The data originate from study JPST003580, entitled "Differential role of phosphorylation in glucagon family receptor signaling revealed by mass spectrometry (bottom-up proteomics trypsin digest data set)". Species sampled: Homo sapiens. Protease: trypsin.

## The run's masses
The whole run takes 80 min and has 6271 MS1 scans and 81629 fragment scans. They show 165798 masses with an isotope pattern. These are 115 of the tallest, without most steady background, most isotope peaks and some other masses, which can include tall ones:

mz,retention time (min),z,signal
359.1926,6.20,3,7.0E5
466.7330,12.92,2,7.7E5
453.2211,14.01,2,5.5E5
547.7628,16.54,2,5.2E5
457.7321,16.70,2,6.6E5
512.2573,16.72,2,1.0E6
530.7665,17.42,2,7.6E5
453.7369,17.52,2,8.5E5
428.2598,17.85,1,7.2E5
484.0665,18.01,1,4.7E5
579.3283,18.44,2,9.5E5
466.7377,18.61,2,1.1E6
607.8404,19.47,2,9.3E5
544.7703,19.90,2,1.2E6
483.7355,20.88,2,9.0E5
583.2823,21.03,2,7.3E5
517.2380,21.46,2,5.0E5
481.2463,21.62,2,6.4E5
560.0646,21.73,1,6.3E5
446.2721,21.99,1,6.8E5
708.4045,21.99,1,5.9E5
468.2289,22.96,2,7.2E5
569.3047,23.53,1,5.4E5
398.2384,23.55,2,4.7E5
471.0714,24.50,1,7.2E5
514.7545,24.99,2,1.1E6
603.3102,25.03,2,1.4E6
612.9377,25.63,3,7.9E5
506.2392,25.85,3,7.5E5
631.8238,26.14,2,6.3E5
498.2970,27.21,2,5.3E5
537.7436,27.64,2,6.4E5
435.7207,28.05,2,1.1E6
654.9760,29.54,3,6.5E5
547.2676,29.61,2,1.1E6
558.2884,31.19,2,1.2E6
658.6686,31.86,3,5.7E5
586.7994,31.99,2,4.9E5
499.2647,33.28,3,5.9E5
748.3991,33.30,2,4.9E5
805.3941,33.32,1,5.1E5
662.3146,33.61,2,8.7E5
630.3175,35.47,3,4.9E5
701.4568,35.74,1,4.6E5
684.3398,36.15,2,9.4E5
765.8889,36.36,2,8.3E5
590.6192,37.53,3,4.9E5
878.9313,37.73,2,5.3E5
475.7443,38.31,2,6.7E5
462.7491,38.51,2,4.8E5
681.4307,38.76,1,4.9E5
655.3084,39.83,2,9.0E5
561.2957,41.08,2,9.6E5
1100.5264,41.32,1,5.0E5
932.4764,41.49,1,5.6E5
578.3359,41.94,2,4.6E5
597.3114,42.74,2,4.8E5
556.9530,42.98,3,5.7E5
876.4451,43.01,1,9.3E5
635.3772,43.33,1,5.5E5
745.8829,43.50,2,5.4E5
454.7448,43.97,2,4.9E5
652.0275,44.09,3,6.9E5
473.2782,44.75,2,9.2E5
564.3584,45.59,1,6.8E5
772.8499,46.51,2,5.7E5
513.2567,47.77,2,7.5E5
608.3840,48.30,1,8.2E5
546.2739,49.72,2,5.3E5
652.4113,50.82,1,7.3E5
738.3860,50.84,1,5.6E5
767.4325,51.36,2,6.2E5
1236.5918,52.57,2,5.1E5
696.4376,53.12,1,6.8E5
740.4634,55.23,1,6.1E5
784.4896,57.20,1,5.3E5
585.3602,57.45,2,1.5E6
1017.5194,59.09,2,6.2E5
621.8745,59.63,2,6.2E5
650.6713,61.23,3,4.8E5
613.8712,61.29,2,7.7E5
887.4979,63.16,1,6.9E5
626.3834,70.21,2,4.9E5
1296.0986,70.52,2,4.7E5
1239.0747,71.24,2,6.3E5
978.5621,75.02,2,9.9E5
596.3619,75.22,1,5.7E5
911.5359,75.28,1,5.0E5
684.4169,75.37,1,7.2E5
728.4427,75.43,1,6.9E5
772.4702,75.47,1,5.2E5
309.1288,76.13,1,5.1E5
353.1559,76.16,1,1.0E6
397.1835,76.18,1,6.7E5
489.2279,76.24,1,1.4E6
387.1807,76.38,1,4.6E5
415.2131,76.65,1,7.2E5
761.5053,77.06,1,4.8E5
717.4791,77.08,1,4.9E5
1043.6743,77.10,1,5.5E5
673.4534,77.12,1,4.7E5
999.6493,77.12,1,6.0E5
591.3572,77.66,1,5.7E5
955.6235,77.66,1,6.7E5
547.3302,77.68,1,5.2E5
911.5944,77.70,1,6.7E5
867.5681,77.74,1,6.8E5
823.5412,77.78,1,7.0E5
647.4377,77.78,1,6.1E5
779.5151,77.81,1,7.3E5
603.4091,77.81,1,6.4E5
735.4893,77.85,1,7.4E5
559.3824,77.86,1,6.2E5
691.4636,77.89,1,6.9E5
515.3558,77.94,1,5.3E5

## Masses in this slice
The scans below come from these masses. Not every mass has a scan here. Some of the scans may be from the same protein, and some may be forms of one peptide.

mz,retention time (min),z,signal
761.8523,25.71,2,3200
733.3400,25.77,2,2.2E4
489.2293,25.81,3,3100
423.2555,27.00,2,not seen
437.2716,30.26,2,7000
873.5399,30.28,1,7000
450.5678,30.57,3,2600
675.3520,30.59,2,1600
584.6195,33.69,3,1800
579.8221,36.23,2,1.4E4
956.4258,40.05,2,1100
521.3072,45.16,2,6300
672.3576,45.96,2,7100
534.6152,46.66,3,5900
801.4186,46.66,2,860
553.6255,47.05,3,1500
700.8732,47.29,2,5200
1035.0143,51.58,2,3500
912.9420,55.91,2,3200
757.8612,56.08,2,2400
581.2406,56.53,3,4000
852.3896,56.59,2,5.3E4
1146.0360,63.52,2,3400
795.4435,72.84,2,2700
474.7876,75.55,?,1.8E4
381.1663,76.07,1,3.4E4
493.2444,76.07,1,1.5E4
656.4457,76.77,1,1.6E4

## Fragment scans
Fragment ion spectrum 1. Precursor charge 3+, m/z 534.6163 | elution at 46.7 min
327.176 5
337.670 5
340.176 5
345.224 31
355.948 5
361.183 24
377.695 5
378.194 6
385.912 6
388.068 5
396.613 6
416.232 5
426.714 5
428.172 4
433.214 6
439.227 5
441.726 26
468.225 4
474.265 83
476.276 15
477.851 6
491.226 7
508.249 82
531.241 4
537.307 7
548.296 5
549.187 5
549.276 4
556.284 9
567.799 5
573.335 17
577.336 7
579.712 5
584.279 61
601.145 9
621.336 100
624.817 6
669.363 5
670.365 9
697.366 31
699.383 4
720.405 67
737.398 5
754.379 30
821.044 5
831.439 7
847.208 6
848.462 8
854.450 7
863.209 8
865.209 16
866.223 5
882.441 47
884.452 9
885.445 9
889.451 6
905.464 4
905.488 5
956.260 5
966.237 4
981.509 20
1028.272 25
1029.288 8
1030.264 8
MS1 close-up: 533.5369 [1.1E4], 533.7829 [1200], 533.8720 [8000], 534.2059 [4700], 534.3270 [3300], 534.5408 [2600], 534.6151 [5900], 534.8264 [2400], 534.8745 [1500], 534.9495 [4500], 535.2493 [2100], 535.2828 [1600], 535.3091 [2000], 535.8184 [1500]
Annotation: 340.176 (b6-H2O 2+), 361.183 (y3), 377.695 (b7 2+), 433.214 (b8-NH3 2+), 441.726 (b8 2+), 491.226 (y4-NH3), 508.249 (y4), 556.284 (a5), 584.279 (b5), 621.336 (y5), 669.363 (a6), 697.366 (b6), 720.405 (y6), 754.379 (b7), 831.439 (y7-NH3), 848.462 (y7), 854.450 (a8), 882.441 (b8), 905.488 (y8), 981.509 (b9)
Match: RPSENLGQVLFGER
ID confidence: 0.99

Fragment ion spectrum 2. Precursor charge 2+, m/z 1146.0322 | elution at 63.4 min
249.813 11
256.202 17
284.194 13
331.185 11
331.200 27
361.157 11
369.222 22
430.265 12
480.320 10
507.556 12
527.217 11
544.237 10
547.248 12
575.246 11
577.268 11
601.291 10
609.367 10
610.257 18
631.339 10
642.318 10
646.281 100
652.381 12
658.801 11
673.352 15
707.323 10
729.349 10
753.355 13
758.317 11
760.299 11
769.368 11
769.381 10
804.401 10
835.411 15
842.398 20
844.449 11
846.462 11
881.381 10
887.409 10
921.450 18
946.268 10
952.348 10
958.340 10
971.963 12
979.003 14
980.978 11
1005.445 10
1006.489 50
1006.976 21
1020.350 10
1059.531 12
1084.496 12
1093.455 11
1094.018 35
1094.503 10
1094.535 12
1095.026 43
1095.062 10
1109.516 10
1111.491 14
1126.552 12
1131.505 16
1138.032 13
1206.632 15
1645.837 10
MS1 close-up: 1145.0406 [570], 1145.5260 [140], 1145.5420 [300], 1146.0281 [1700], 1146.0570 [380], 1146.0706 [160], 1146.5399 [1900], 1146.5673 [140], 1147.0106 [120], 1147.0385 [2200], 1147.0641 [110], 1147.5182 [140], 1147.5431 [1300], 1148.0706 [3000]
Annotation: 331.200 (y3), 430.265 (y4), 547.248 (a5), 575.246 (b5), 646.281 (b6), 673.352 (y6), 842.398 (b8), 1059.531 (y10), 1131.505 (b11)
Match: TGTWEAPVDSSTSGLEQDVAQL
ID confidence: 0.90

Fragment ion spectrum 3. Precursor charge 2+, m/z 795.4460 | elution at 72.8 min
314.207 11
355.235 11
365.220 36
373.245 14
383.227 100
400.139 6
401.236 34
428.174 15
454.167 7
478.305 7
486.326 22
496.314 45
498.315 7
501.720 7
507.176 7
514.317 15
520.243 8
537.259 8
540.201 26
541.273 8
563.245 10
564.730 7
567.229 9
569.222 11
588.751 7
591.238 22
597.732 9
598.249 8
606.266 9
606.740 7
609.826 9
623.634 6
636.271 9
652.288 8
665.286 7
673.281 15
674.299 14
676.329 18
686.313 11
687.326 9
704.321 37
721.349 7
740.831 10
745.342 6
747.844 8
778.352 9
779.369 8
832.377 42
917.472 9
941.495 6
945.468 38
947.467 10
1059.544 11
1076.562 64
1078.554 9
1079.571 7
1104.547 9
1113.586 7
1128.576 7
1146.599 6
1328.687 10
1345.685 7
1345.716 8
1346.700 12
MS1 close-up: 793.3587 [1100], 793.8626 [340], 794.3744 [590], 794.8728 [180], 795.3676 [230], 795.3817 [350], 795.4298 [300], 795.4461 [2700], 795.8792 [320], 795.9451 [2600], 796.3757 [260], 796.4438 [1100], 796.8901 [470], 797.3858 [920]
Annotation: 314.207 (b3), 355.235 (y3-H2O), 373.245 (y3), 383.227 (b4-H2O), 401.236 (b4), 428.174 (internal-PNTD), 486.326 (y4), 496.314 (b5-H2O), 514.317 (b5), 591.238 (internal-PNTDY), 704.321 (internal-PNTDYI), 941.495 (b9), 1059.544 (y9-NH3), 1076.562 (y9), 1104.547 (b10), 1328.687 (b12-NH3), 1345.685 (b12)
Match: SLLSIPNTDYIQLL
ID confidence: 0.99

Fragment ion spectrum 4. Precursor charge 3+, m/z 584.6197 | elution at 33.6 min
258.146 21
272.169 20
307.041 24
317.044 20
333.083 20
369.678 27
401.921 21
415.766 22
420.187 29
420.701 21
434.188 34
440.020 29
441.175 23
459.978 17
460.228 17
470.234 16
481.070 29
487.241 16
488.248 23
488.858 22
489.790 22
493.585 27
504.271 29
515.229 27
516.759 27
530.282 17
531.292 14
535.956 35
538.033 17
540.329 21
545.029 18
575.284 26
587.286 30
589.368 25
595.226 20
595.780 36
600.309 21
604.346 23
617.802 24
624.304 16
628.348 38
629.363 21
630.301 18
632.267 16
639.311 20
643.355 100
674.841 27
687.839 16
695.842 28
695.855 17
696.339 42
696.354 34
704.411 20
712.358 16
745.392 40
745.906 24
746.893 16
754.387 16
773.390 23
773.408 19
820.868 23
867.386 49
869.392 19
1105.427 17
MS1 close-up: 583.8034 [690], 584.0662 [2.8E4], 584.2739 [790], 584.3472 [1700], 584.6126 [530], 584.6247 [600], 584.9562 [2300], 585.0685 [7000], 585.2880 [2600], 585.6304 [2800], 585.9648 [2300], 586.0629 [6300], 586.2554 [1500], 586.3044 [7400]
Annotation: 272.169 (y2), 434.188 (b7 2+), 470.234 (y4-NH3), 624.304 (b5), 643.355 (y6), 746.893 (y13 2+), 754.387 (y7-H2O), 867.386 (b7)
Match: VC[Carbamidomethyl]H[Carbamidomethyl]LGDQLEGVNTPR
ID confidence: 0.20
Other contenders: [Carbamidomethyl]-VC[Carbamidomethyl]HLGDQLEGVNTPR (0.20); other (0.60)
These differ only in where the modification sits.

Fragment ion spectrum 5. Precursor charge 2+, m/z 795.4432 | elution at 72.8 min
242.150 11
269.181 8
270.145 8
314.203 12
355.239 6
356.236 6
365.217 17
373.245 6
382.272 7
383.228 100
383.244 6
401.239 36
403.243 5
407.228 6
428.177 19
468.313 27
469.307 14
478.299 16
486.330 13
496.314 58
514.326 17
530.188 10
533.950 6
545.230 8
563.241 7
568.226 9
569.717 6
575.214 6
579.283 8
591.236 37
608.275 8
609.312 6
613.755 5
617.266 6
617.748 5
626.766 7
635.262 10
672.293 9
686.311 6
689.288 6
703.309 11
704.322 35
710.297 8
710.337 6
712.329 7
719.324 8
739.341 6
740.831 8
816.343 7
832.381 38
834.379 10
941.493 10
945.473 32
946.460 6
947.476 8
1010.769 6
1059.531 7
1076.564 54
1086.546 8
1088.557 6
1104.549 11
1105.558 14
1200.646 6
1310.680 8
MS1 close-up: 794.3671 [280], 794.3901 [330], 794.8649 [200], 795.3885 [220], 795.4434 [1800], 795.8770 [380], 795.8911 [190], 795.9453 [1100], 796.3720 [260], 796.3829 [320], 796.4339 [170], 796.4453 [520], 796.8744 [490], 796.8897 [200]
The same precursor as scan 3 and at about the same time. Recurring here: scan 3's b3, b4, b5, b9, b10, y3, y4 and y9.
Annotation: 314.203 (b3), 373.245 (y3), 383.228 (b4-H2O), 401.239 (b4), 428.177 (internal-PNTD), 469.307 (y4-NH3), 486.330 (y4), 496.314 (b5-H2O), 514.326 (b5), 704.322 (internal-PNTDYI), 941.493 (b9), 1059.531 (y9-NH3), 1076.564 (y9), 1086.546 (b10-H2O), 1104.549 (b10), 1105.558 (b10 13C)
Match: SLLSIPNTDYIQLL
ID confidence: 0.90

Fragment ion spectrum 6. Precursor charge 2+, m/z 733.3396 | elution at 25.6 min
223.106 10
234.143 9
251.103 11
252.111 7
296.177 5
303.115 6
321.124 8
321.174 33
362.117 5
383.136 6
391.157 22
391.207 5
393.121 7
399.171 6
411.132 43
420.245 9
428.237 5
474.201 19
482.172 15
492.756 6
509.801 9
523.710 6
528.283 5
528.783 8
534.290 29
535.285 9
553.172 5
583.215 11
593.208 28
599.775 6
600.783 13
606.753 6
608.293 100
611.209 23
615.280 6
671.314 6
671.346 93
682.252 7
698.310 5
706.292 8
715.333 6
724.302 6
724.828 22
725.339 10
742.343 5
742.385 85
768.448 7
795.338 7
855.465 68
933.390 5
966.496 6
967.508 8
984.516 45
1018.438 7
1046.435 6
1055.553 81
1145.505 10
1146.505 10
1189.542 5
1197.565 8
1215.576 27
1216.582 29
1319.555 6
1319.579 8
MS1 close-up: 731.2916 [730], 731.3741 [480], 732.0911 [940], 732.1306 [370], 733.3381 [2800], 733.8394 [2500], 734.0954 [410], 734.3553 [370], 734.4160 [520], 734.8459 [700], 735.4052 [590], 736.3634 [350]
Annotation: 223.106 (a2), 234.143 (y2), 251.103 (b2), 252.111 (internal-HN), 321.174 (y3), 383.136 (a3), 393.121 (b3-H2O), 411.132 (b3), 420.245 (y4), 428.237 (y8 2+), 474.201 (internal-C[Carbamidomethyl]AEI), 482.172 (b4), 492.756 (y9 2+), 528.283 (y10 2+), 534.290 (y5), 583.215 (a5), 593.208 (b5-H2O), 599.775 (y11-NH3 2+), 608.293 (y11 2+), 611.209 (b5), 671.346 (y6), 706.292 (b6-H2O), 724.302 (b6), 724.828 (precursor-NH3 2+), 742.385 (y7), 795.338 (b7), 855.465 (y8), 966.496 (y9-H2O), 984.516 (y9), 1018.438 (a9), 1046.435 (b9), 1055.553 (y10), 1145.505 (b10), 1146.505 (b10 13C), 1197.565 (y11-H2O), 1215.576 (y11), 1216.582 (y11 13C), 1319.579 (b12)
Match: SYC[Carbamidomethyl]AEIAHNVSSK
ID confidence: 0.99

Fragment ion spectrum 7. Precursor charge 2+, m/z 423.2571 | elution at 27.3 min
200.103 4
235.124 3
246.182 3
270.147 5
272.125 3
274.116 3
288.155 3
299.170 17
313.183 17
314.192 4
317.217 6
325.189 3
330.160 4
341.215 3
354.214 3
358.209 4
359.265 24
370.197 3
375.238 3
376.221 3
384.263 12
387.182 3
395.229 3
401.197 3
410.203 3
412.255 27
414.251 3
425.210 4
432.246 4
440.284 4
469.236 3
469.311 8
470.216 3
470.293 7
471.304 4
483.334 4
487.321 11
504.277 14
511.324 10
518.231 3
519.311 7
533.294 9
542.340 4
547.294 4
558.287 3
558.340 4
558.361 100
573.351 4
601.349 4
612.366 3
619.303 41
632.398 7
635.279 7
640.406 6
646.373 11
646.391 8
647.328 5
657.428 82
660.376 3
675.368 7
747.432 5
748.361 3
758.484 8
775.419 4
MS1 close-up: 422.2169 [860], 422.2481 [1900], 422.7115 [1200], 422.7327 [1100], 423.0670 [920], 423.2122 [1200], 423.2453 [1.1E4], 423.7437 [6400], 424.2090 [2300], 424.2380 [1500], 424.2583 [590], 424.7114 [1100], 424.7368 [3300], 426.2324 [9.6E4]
Annotation: 200.103 (internal-AQ), 246.182 (y2), 270.147 (b3-H2O), 288.155 (b3), 299.170 (internal-VAQ), 341.215 (internal-QLV), 359.265 (y3), 412.255 (internal-VAQL), 414.251 (precursor-H2O 2+), 469.236 (b5-H2O), 469.311 (y4-H2O), 470.293 (y4-NH3), 487.321 (y4), 558.361 (y5), 640.406 (y6-NH3), 657.428 (y6), 758.484 (y7)
Match: STVAQLVK
ID confidence: 0.99

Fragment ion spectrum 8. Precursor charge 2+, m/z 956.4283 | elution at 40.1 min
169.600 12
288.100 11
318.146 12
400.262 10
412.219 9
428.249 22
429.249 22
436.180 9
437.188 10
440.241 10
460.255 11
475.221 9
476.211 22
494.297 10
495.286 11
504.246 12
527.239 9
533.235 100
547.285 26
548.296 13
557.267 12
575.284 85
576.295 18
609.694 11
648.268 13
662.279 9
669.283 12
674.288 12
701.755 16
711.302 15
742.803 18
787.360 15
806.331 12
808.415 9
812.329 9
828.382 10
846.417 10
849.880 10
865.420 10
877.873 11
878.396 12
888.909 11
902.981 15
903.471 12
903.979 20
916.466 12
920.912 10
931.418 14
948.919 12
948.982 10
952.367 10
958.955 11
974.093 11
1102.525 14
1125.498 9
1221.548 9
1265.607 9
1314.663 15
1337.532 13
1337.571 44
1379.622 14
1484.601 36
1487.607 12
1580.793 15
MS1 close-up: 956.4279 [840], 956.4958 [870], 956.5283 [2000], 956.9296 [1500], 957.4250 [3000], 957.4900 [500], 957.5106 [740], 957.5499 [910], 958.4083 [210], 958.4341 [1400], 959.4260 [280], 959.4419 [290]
Annotation: 428.249 (b5), 436.180 (y3), 533.235 (y4), 557.267 (b6-H2O), 575.284 (b6), 648.268 (y5), 669.283 (y12 2+), 742.803 (y13 2+), 787.360 (b8), 888.909 (y17-CH4SO 2+), 920.912 (y17 2+), 931.418 (b10), 1125.498 (y10), 1337.571 (y12), 1379.622 (b14), 1484.601 (y13)
Match: ASGIVM[Oxidation]PDGSGIYDPC[Carbamidomethyl]EK
ID confidence: 0.90

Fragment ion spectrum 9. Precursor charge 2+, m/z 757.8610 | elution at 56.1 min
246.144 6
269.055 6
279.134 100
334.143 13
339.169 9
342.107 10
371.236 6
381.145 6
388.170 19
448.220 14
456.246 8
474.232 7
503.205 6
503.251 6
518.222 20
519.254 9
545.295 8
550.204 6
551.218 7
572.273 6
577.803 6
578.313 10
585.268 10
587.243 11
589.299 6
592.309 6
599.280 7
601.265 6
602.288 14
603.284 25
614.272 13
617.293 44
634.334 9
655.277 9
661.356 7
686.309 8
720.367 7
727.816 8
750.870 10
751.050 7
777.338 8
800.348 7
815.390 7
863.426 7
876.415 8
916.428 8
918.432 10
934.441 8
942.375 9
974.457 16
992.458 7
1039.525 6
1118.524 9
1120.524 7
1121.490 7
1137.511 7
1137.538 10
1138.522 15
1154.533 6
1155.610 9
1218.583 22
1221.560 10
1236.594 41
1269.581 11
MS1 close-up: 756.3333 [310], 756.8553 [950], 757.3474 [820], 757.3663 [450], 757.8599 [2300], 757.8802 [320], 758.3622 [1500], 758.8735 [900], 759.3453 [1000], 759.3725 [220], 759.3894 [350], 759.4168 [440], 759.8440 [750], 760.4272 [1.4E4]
Annotation: 279.134 (y2), 518.222 (internal-PEQY), 519.254 (b5), 602.288 (b6-H2O), 617.293 (internal-PEQYV), 974.457 (b9), 1137.511 (b10), 1154.533 (y10), 1218.583 (b11-H2O), 1236.594 (b11)
Match: FNVTGTPEQYVPY
ID confidence: 0.80
Other contenders: other (0.20)

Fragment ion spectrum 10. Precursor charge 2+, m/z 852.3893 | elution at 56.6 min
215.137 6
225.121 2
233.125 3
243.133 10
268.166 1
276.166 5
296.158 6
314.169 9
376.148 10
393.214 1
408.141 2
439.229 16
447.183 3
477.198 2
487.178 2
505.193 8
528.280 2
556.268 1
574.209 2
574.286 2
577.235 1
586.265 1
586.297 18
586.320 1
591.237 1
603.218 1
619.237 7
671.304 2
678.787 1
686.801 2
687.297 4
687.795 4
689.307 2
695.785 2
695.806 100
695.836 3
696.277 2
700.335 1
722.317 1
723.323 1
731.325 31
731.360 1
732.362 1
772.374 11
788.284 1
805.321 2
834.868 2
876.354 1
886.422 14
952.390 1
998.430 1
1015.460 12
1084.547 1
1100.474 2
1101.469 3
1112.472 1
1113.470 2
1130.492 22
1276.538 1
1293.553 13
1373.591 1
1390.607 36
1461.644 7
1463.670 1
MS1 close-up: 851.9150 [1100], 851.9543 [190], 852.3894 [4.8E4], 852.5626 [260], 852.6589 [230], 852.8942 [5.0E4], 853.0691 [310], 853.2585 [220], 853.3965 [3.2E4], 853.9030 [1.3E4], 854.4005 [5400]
Annotation: 215.137 (a2), 225.121 (b2-H2O), 243.133 (b2), 276.166 (y2), 296.158 (b3-H2O), 314.169 (b3), 376.148 (internal-PYD), 393.214 (b4-H2O), 408.141 (internal-YDE), 439.229 (y3), 447.183 (internal-APYD), 505.193 (internal-PYDE), 556.268 (b5-H2O), 574.286 (b5), 577.235 (internal-ENWF), 586.297 (y4), 619.237 (internal-PYDEN), 671.304 (b6-H2O), 686.801 (y10-H2O 2+), 687.297 (y10-NH3 2+), 687.795 (y10-NH3 2+ 13C), 689.307 (b6), 695.806 (y10 2+), 722.317 (y11-H2O 2+), 731.325 (y11 2+), 772.374 (y5), 886.422 (y6), 998.430 (y7-NH3), 1015.460 (y7), 1100.474 (b9-H2O), 1101.469 (b9-H2O 13C), 1112.472 (y8-H2O), 1113.470 (y8-NH3), 1130.492 (y8), 1276.538 (y9-NH3), 1293.553 (y9), 1373.591 (y10-NH3), 1390.607 (y10), 1461.644 (y11)
Match: ELAPYDENWFYTR
ID confidence: 0.99

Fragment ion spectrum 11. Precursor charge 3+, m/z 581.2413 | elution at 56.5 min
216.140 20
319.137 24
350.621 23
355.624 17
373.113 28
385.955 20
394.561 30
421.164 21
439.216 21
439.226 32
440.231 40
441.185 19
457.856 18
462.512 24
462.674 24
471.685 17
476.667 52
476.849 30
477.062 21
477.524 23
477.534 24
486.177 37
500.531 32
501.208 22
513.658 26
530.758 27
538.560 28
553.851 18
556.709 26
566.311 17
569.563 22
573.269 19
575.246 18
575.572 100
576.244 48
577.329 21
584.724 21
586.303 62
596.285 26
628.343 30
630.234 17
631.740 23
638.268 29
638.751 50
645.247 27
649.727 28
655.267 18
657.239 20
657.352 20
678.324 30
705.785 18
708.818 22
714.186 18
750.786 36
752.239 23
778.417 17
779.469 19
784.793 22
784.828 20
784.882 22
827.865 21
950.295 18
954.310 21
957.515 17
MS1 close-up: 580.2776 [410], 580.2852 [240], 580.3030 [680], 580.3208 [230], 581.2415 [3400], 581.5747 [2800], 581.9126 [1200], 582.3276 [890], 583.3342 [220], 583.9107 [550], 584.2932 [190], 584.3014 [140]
Annotation: 439.226 (y3), 500.531 (y11 3+), 575.246 (precursor-H2O 3+), 575.572 (precursor-NH3 3+), 584.724 (y8 2+), 586.303 (y4), 657.239 (y9-H2O 2+), 705.785 (y10-H2O 2+)
Match: ELAPYDENWFYTR plus a calcium ion in place of two protons (+37.947 Da), site not determined
ID confidence: 0.25
Other contenders: other (0.75)

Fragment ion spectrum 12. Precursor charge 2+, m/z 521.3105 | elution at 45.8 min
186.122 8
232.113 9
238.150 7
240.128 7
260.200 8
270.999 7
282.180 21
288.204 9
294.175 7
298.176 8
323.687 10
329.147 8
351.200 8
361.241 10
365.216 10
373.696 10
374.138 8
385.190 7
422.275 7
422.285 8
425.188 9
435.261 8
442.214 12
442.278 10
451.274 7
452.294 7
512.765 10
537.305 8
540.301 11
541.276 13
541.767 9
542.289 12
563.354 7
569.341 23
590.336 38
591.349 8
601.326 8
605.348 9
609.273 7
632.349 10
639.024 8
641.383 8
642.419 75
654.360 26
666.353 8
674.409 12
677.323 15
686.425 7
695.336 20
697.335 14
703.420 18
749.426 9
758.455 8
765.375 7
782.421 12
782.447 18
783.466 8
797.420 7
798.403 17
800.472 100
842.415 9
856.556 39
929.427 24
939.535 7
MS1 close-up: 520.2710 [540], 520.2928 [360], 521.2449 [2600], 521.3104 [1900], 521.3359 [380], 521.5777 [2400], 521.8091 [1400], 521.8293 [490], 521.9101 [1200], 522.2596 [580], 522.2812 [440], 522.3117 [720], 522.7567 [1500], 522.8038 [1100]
Annotation: 260.200 (y2), 435.261 (b4-NH3), 442.214 (internal-PLAC[Carbamidomethyl]), 452.294 (b4), 590.336 (y5), 703.420 (y6), 782.421 (b7), 800.472 (y7)
Match: LQPLAC[Carbamidomethyl]VLK
ID confidence: 0.95

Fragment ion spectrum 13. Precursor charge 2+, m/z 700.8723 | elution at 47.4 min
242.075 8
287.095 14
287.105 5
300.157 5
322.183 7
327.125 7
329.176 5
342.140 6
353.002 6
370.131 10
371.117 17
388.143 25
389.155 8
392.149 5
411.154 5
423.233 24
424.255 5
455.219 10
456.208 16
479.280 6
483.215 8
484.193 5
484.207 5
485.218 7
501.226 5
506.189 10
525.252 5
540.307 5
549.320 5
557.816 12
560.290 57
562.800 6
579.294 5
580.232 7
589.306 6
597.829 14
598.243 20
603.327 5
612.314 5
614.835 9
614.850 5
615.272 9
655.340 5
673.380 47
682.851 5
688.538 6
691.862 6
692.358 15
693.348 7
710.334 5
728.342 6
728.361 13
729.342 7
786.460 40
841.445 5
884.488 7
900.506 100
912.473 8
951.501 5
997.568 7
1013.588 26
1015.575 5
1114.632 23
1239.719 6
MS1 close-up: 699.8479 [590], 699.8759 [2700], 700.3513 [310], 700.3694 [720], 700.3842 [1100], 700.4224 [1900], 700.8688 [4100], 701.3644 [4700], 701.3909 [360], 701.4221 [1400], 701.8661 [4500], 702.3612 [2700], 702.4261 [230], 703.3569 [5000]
Annotation: 287.095 (b2), 322.183 (y2), 370.131 (b3-H2O), 371.117 (b3-NH3), 388.143 (b3), 423.233 (y3), 483.215 (b4-H2O), 484.207 (b4-NH3), 501.226 (b4), 557.816 (y9 2+), 560.290 (y4), 598.243 (b5-NH3), 614.850 (y10 2+), 615.272 (b5), 673.380 (y5), 691.862 (precursor-H2O 2+), 692.358 (precursor-NH3 2+), 710.334 (b6-H2O), 728.361 (b6), 786.460 (y6), 841.445 (b7), 900.506 (y7), 1013.588 (y8), 1114.632 (y9)
Match: [Carbamidomethyl]-DNTINLIHTFR
ID confidence: 0.65
Other contenders: D[Carbamidomethyl]NTINLIHTFR (0.20); other (0.15)
These differ only in where the modification sits.

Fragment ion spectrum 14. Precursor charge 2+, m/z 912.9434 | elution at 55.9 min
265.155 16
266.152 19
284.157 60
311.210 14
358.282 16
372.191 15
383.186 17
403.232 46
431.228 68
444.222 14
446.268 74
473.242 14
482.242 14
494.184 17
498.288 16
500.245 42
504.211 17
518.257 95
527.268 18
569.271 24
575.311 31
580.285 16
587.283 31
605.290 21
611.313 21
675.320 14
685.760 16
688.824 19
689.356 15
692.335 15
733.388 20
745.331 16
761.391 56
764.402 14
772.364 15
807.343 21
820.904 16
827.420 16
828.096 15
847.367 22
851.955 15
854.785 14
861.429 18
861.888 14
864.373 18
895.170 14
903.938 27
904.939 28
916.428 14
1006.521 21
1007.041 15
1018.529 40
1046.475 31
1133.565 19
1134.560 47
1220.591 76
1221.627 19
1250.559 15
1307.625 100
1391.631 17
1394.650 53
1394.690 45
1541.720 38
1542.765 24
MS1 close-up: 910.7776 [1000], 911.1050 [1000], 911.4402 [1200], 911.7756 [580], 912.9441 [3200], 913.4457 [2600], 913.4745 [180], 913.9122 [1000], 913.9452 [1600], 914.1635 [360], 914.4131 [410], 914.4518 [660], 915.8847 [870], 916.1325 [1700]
Annotation: 266.152 (b3-H2O), 284.157 (b3), 403.232 (a4), 431.228 (b4), 444.222 (internal-GSLW), 446.268 (y4), 500.245 (b5-H2O), 518.257 (b5), 575.311 (y5), 587.283 (b6-H2O), 605.290 (b6), 688.824 (y13-H2O 2+), 692.335 (b7), 761.391 (y6), 807.343 (b8), 820.904 (y15 2+), 864.373 (b9), 903.938 (precursor-H2O 2+), 1018.529 (y9), 1046.475 (b11-H2O), 1133.565 (y10), 1220.591 (y11), 1250.559 (b12), 1307.625 (y12), 1394.650 (y13), 1541.720 (y14)
Match: SPVFSSSDGSLWETVAR
ID confidence: 0.98

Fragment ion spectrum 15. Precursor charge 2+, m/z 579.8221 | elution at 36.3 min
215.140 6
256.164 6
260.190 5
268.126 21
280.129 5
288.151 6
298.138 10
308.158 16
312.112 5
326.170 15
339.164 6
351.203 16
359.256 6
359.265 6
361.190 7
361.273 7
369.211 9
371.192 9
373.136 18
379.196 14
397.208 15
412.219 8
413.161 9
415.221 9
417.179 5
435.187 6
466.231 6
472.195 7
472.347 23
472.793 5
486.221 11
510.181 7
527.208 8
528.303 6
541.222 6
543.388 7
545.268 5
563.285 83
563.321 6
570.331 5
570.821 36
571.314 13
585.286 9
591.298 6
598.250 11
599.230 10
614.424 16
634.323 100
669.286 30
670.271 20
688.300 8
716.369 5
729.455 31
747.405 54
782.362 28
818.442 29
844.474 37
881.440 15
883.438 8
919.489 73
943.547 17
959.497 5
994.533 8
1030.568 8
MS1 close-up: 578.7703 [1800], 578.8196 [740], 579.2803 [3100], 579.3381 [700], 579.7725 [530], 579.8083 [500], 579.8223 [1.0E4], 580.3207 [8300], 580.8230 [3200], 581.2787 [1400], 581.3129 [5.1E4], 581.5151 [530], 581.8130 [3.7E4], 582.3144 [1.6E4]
Annotation: 256.164 (internal-AAI), 298.138 (b3-NH3), 359.265 (y3), 371.192 (internal-DAAI), 373.136 (internal-DDAA), 413.161 (b4-NH3), 472.347 (y4), 527.208 (b5-H2O), 543.388 (y5), 570.821 (precursor-H2O 2+), 571.314 (precursor-NH3 2+), 598.250 (b6-H2O), 599.230 (b6-NH3), 614.424 (y6), 669.286 (b7-H2O), 670.271 (b7-NH3), 729.455 (y7), 782.362 (b8-H2O), 844.474 (y8), 881.440 (b9-H2O), 943.547 (y9), 994.533 (b10-H2O), 1030.568 (y10)
Match: QSVDDAAIVIK
ID confidence: 0.99

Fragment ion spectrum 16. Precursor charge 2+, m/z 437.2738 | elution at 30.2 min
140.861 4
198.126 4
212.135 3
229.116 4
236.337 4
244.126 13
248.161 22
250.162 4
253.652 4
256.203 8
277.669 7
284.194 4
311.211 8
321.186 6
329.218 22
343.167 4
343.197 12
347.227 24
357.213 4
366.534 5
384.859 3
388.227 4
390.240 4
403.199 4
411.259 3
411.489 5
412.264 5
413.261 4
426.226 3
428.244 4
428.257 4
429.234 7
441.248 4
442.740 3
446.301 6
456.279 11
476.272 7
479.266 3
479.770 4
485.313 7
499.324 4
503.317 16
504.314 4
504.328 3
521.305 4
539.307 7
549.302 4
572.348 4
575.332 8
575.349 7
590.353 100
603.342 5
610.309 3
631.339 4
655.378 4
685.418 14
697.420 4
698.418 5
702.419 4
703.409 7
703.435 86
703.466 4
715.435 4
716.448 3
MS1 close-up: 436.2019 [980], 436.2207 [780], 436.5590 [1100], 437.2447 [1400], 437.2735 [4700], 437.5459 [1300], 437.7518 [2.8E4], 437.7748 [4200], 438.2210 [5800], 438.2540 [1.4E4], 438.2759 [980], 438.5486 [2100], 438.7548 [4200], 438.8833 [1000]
Annotation: 248.161 (y2), 256.203 (a2), 284.194 (b2), 329.218 (y3-H2O), 343.197 (internal-SGVV), 347.227 (y3), 357.213 (internal-LSGV), 428.244 (b4), 446.301 (y4), 485.313 (y5-H2O), 503.317 (y5), 572.348 (y6-H2O), 590.353 (y6), 685.418 (y7-H2O), 703.435 (y7)
Match: [Carbamidomethyl]-ILSGVVTK
ID confidence: 0.90

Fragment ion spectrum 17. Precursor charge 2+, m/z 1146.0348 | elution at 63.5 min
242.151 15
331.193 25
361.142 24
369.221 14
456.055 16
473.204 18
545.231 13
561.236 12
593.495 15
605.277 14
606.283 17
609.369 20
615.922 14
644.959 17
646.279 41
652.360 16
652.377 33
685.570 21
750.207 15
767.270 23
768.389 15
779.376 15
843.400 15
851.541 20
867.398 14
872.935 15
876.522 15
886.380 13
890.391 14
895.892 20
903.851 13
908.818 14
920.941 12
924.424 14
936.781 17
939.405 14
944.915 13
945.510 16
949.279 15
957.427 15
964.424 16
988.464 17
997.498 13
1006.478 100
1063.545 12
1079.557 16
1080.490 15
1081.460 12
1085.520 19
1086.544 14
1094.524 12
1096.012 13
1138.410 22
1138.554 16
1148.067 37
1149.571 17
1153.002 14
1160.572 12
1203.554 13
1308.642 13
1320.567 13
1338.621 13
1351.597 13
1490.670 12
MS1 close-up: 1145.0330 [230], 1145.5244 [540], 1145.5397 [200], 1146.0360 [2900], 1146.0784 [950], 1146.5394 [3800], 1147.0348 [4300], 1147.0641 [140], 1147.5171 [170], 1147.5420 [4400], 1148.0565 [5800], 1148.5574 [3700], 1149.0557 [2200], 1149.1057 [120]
Annotation: 242.151 (y2-H2O), 331.193 (y3), 646.279 (b6), 939.405 (b9-H2O), 957.427 (b9), 1160.572 (y11)
Match: TGTWEAPVDSSTSGLEQDVAQL
ID confidence: 0.60
Other contenders: other (0.40)

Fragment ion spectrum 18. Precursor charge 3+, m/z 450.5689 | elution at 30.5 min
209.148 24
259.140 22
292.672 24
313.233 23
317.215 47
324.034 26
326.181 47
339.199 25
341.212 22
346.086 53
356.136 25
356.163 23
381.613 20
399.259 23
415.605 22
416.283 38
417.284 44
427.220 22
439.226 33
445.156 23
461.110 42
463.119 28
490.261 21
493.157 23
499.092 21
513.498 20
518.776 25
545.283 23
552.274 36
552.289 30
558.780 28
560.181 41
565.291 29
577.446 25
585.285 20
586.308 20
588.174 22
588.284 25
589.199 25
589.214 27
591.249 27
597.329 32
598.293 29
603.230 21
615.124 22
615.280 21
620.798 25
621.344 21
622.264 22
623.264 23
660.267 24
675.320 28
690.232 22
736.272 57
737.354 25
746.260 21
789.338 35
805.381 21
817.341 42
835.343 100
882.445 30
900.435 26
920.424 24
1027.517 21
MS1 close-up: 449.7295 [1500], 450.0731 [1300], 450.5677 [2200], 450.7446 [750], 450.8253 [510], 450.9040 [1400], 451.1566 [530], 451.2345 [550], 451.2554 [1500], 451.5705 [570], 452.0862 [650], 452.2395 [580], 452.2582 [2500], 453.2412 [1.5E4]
Annotation: 317.215 (y3), 399.259 (y4-NH3), 416.283 (y4), 490.261 (b4), 552.274 (y10 2+), 817.341 (b7-H2O), 835.343 (b7)
Match: VFKDDDDVVIGK
ID confidence: 0.85
Other contenders: other (0.15)

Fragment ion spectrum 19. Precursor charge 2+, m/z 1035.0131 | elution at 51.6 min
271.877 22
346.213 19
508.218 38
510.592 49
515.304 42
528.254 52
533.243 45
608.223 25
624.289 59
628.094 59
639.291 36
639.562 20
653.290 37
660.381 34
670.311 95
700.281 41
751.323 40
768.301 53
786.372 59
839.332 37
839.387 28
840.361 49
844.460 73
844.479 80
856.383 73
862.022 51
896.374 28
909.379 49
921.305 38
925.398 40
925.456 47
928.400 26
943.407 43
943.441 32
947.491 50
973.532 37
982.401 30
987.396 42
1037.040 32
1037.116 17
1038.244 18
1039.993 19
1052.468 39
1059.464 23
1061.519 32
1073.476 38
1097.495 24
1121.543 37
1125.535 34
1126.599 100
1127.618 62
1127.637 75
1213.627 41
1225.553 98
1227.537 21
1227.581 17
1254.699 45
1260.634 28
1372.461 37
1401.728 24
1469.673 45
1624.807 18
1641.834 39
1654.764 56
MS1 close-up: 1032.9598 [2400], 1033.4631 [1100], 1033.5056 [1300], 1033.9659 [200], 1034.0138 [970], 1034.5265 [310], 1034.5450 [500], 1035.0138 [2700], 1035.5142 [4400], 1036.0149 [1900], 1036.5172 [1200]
Annotation: 653.290 (b6-NH3), 660.381 (y5), 670.311 (b6), 844.460 (y7), 856.383 (b7), 925.398 (b8-H2O), 1097.495 (b10), 1126.599 (y10), 1213.627 (y11), 1225.553 (b11), 1624.807 (y14-NH3), 1641.834 (y14)
Match: NIAEQNWSPGQPSFLQPR
ID confidence: 0.55
Other contenders: other (0.45)

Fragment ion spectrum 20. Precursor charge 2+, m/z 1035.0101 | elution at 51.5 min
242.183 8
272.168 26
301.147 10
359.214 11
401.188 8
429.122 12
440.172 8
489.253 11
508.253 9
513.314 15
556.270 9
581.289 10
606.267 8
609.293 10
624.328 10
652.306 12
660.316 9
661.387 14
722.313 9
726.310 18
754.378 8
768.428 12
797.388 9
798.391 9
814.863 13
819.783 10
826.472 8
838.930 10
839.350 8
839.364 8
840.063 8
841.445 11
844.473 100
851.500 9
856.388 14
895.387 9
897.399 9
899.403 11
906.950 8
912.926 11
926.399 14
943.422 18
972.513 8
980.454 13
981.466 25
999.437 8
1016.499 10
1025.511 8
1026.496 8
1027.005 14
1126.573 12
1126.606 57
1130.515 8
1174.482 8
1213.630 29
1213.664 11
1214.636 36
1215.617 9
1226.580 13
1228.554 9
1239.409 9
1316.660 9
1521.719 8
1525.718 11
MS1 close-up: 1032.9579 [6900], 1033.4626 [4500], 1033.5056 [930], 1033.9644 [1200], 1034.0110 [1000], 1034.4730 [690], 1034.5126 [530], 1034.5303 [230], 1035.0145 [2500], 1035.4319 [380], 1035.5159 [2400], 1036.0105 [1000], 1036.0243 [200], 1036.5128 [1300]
Annotation: 272.168 (y2), 513.314 (y4), 556.270 (b5), 652.306 (b6-H2O), 826.472 (y7-H2O), 839.364 (b7-NH3), 844.473 (y7), 856.388 (b7), 912.926 (y16-NH3 2+), 926.399 (b8-NH3), 943.422 (b8), 972.513 (y8), 1026.496 (precursor-NH3 2+), 1027.005 (precursor-NH3 2+ 13C), 1126.606 (y10), 1213.630 (y11), 1214.636 (y11 13C)
Match: NIAEQNWSPGQPSFLQPR
ID confidence: 0.90

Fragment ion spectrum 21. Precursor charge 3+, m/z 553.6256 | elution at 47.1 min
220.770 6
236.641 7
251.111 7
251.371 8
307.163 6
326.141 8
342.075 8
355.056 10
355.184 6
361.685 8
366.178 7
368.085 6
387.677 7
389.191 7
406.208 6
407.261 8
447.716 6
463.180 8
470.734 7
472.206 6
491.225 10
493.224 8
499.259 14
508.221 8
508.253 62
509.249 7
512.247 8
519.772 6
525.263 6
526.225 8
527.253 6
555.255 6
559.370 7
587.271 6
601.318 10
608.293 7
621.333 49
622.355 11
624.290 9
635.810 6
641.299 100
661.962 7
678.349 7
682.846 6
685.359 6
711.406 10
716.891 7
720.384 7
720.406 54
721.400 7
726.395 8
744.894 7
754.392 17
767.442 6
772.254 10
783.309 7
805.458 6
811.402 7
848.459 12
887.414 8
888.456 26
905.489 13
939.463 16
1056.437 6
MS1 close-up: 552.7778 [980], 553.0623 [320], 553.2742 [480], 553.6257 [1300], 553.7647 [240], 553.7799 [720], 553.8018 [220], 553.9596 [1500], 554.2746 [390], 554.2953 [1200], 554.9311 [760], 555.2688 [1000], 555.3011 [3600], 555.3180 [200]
Relative to scan 1, this peptide measures about 57.03 Da heavier. Shared peaks include scan 1's y4, y5, y6, y7 and y8. Moved by the same mass, divided by the ion's charge: scan 1's b5 to 641.299, b6 to 754.392, b7 to 811.402, b7 2+ to 406.208, b8 to 939.463.
Annotation: 406.208 (b7 2+), 491.225 (y4-NH3), 499.259 (a4), 508.253 (y4), 509.249 (b4-H2O), 519.772 (b9 2+), 527.253 (b4), 621.333 (y5), 641.299 (b5), 678.349 (b12 2+), 720.406 (y6), 754.392 (b6), 811.402 (b7), 848.459 (y7), 888.456 (y8-NH3), 905.489 (y8), 939.463 (b8)
Match: [Carbamidomethyl]-RPSENLGQVLFGER
ID confidence: 0.65
Other contenders: RPSE[Carbamidomethyl]NLGQVLFGER (0.05); other (0.30)
These differ only in where the modification sits.

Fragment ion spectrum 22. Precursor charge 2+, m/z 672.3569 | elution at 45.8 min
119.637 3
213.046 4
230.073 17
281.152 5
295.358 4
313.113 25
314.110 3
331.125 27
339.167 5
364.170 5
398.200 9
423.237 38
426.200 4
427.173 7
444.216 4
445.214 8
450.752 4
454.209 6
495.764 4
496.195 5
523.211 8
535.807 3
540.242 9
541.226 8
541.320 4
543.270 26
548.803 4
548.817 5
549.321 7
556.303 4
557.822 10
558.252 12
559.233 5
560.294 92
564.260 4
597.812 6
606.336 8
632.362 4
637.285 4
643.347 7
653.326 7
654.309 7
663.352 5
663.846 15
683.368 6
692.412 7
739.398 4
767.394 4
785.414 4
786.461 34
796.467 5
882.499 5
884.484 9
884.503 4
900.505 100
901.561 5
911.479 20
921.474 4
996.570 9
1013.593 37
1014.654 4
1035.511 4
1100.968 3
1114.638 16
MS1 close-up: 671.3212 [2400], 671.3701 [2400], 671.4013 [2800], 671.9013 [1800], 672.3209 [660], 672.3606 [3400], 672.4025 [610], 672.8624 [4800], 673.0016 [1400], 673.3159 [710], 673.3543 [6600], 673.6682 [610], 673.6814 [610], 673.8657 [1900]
Annotation: 230.073 (b2), 313.113 (b3-H2O), 331.125 (b3), 423.237 (y3), 426.200 (b4-H2O), 450.752 (y7 2+), 540.242 (b5-H2O), 541.226 (b5-NH3), 543.270 (y4-NH3), 548.817 (y9-H2O 2+), 557.822 (y9 2+), 558.252 (b5), 560.294 (y4), 606.336 (y10-NH3 2+), 653.326 (b6-H2O), 654.309 (b6-NH3), 663.352 (precursor-H2O 2+), 663.846 (precursor-NH3 2+), 767.394 (b7-NH3), 786.461 (y6), 882.499 (y7-H2O), 900.505 (y7), 921.474 (b8), 996.570 (y8-NH3), 1013.593 (y8), 1114.638 (y9)
Match: DNTINLIHTFR
ID confidence: 0.99

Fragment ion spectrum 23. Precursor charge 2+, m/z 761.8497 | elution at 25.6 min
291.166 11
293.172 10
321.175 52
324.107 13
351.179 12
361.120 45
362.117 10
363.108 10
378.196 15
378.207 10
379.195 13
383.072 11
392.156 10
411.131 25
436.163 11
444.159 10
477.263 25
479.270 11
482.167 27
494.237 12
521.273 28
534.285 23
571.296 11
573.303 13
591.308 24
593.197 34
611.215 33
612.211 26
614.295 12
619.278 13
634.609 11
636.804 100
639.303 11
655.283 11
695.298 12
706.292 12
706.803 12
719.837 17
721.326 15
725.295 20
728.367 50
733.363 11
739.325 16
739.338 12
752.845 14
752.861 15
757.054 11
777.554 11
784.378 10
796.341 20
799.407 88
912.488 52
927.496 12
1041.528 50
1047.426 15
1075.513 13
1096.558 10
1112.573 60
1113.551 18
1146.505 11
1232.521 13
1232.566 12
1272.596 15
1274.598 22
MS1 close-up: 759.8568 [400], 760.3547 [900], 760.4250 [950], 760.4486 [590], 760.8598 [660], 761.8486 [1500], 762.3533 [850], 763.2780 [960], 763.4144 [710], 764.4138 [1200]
Annotation: no assignments
Match: unidentified

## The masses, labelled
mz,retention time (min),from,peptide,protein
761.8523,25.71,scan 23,unassigned,-
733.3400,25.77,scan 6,SYC[Carbamidomethyl]AEIAHNVSSK,RPL32
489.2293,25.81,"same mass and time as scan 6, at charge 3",SYC[Carbamidomethyl]AEIAHNVSSK,RPL32
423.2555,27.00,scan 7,STVAQLVK,ATP5F1A
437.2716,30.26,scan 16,[Carbamidomethyl]-ILSGVVTK,RPS11
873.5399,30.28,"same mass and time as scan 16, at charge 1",[Carbamidomethyl]-ILSGVVTK,RPS11
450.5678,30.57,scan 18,VFKDDDDVVIGK,ARPC2
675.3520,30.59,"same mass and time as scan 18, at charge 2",VFKDDDDVVIGK,ARPC2
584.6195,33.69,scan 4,VC[Carbamidomethyl]H[Carbamidomethyl]LGDQLEGVNTPR (only a guess),"EXOC5, if the peptide is right"
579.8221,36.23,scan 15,QSVDDAAIVIK,ILF3
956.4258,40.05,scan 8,ASGIVM[Oxidation]PDGSGIYDPC[Carbamidomethyl]EK,ILF3
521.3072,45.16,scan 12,LQPLAC[Carbamidomethyl]VLK,BRAT1
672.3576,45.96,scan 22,DNTINLIHTFR,ARPC2
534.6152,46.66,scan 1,RPSENLGQVLFGER,TM9SF2
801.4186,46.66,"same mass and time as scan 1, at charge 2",RPSENLGQVLFGER,TM9SF2
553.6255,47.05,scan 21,[Carbamidomethyl]-RPSENLGQVLFGER (uncertain),"TM9SF2, if the peptide is right"
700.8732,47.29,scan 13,[Carbamidomethyl]-DNTINLIHTFR (site uncertain),ARPC2
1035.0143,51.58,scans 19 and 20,NIAEQNWSPGQPSFLQPR,CASC3
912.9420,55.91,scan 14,SPVFSSSDGSLWETVAR,BRAT1
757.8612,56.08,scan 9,FNVTGTPEQYVPY (uncertain),"NDUFA12, if the peptide is right"
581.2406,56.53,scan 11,"ELAPYDENWFYTR, carrying a calcium ion in place of two protons (+37.947 Da) at an undetermined site (only a guess)","RPS19, if the peptide is right"
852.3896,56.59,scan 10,ELAPYDENWFYTR,RPS19
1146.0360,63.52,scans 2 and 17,TGTWEAPVDSSTSGLEQDVAQL,CASC3
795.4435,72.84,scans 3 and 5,SLLSIPNTDYIQLL,PRKRA
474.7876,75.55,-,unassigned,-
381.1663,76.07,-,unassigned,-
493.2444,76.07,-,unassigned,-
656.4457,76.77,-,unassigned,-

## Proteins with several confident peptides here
- Scans 2 and 20: 2 peptides of Protein CASC3 (CASC3, O15234). These scans cover residues 448-487 of its 703 residues. Scans 17 and 19 may belong here too.
- Scans 8 and 15: 2 peptides of Interleukin enhancer-binding factor 3 (ILF3, Q12906). These scans cover residues 148-158 and 280-297 of its 894 residues.
- Scans 12 and 14: 2 peptides of Integrator complex assembly factor BRAT1 (BRAT1, Q6PJG6). These scans cover residues 269-285 and 321-329 of its 821 residues.
- Scans 13, 18 and 22: 2 peptides of Actin-related protein 2/3 complex subunit 2 (ARPC2, O15144). These scans cover residues 168-179 and 238-248 of its 300 residues.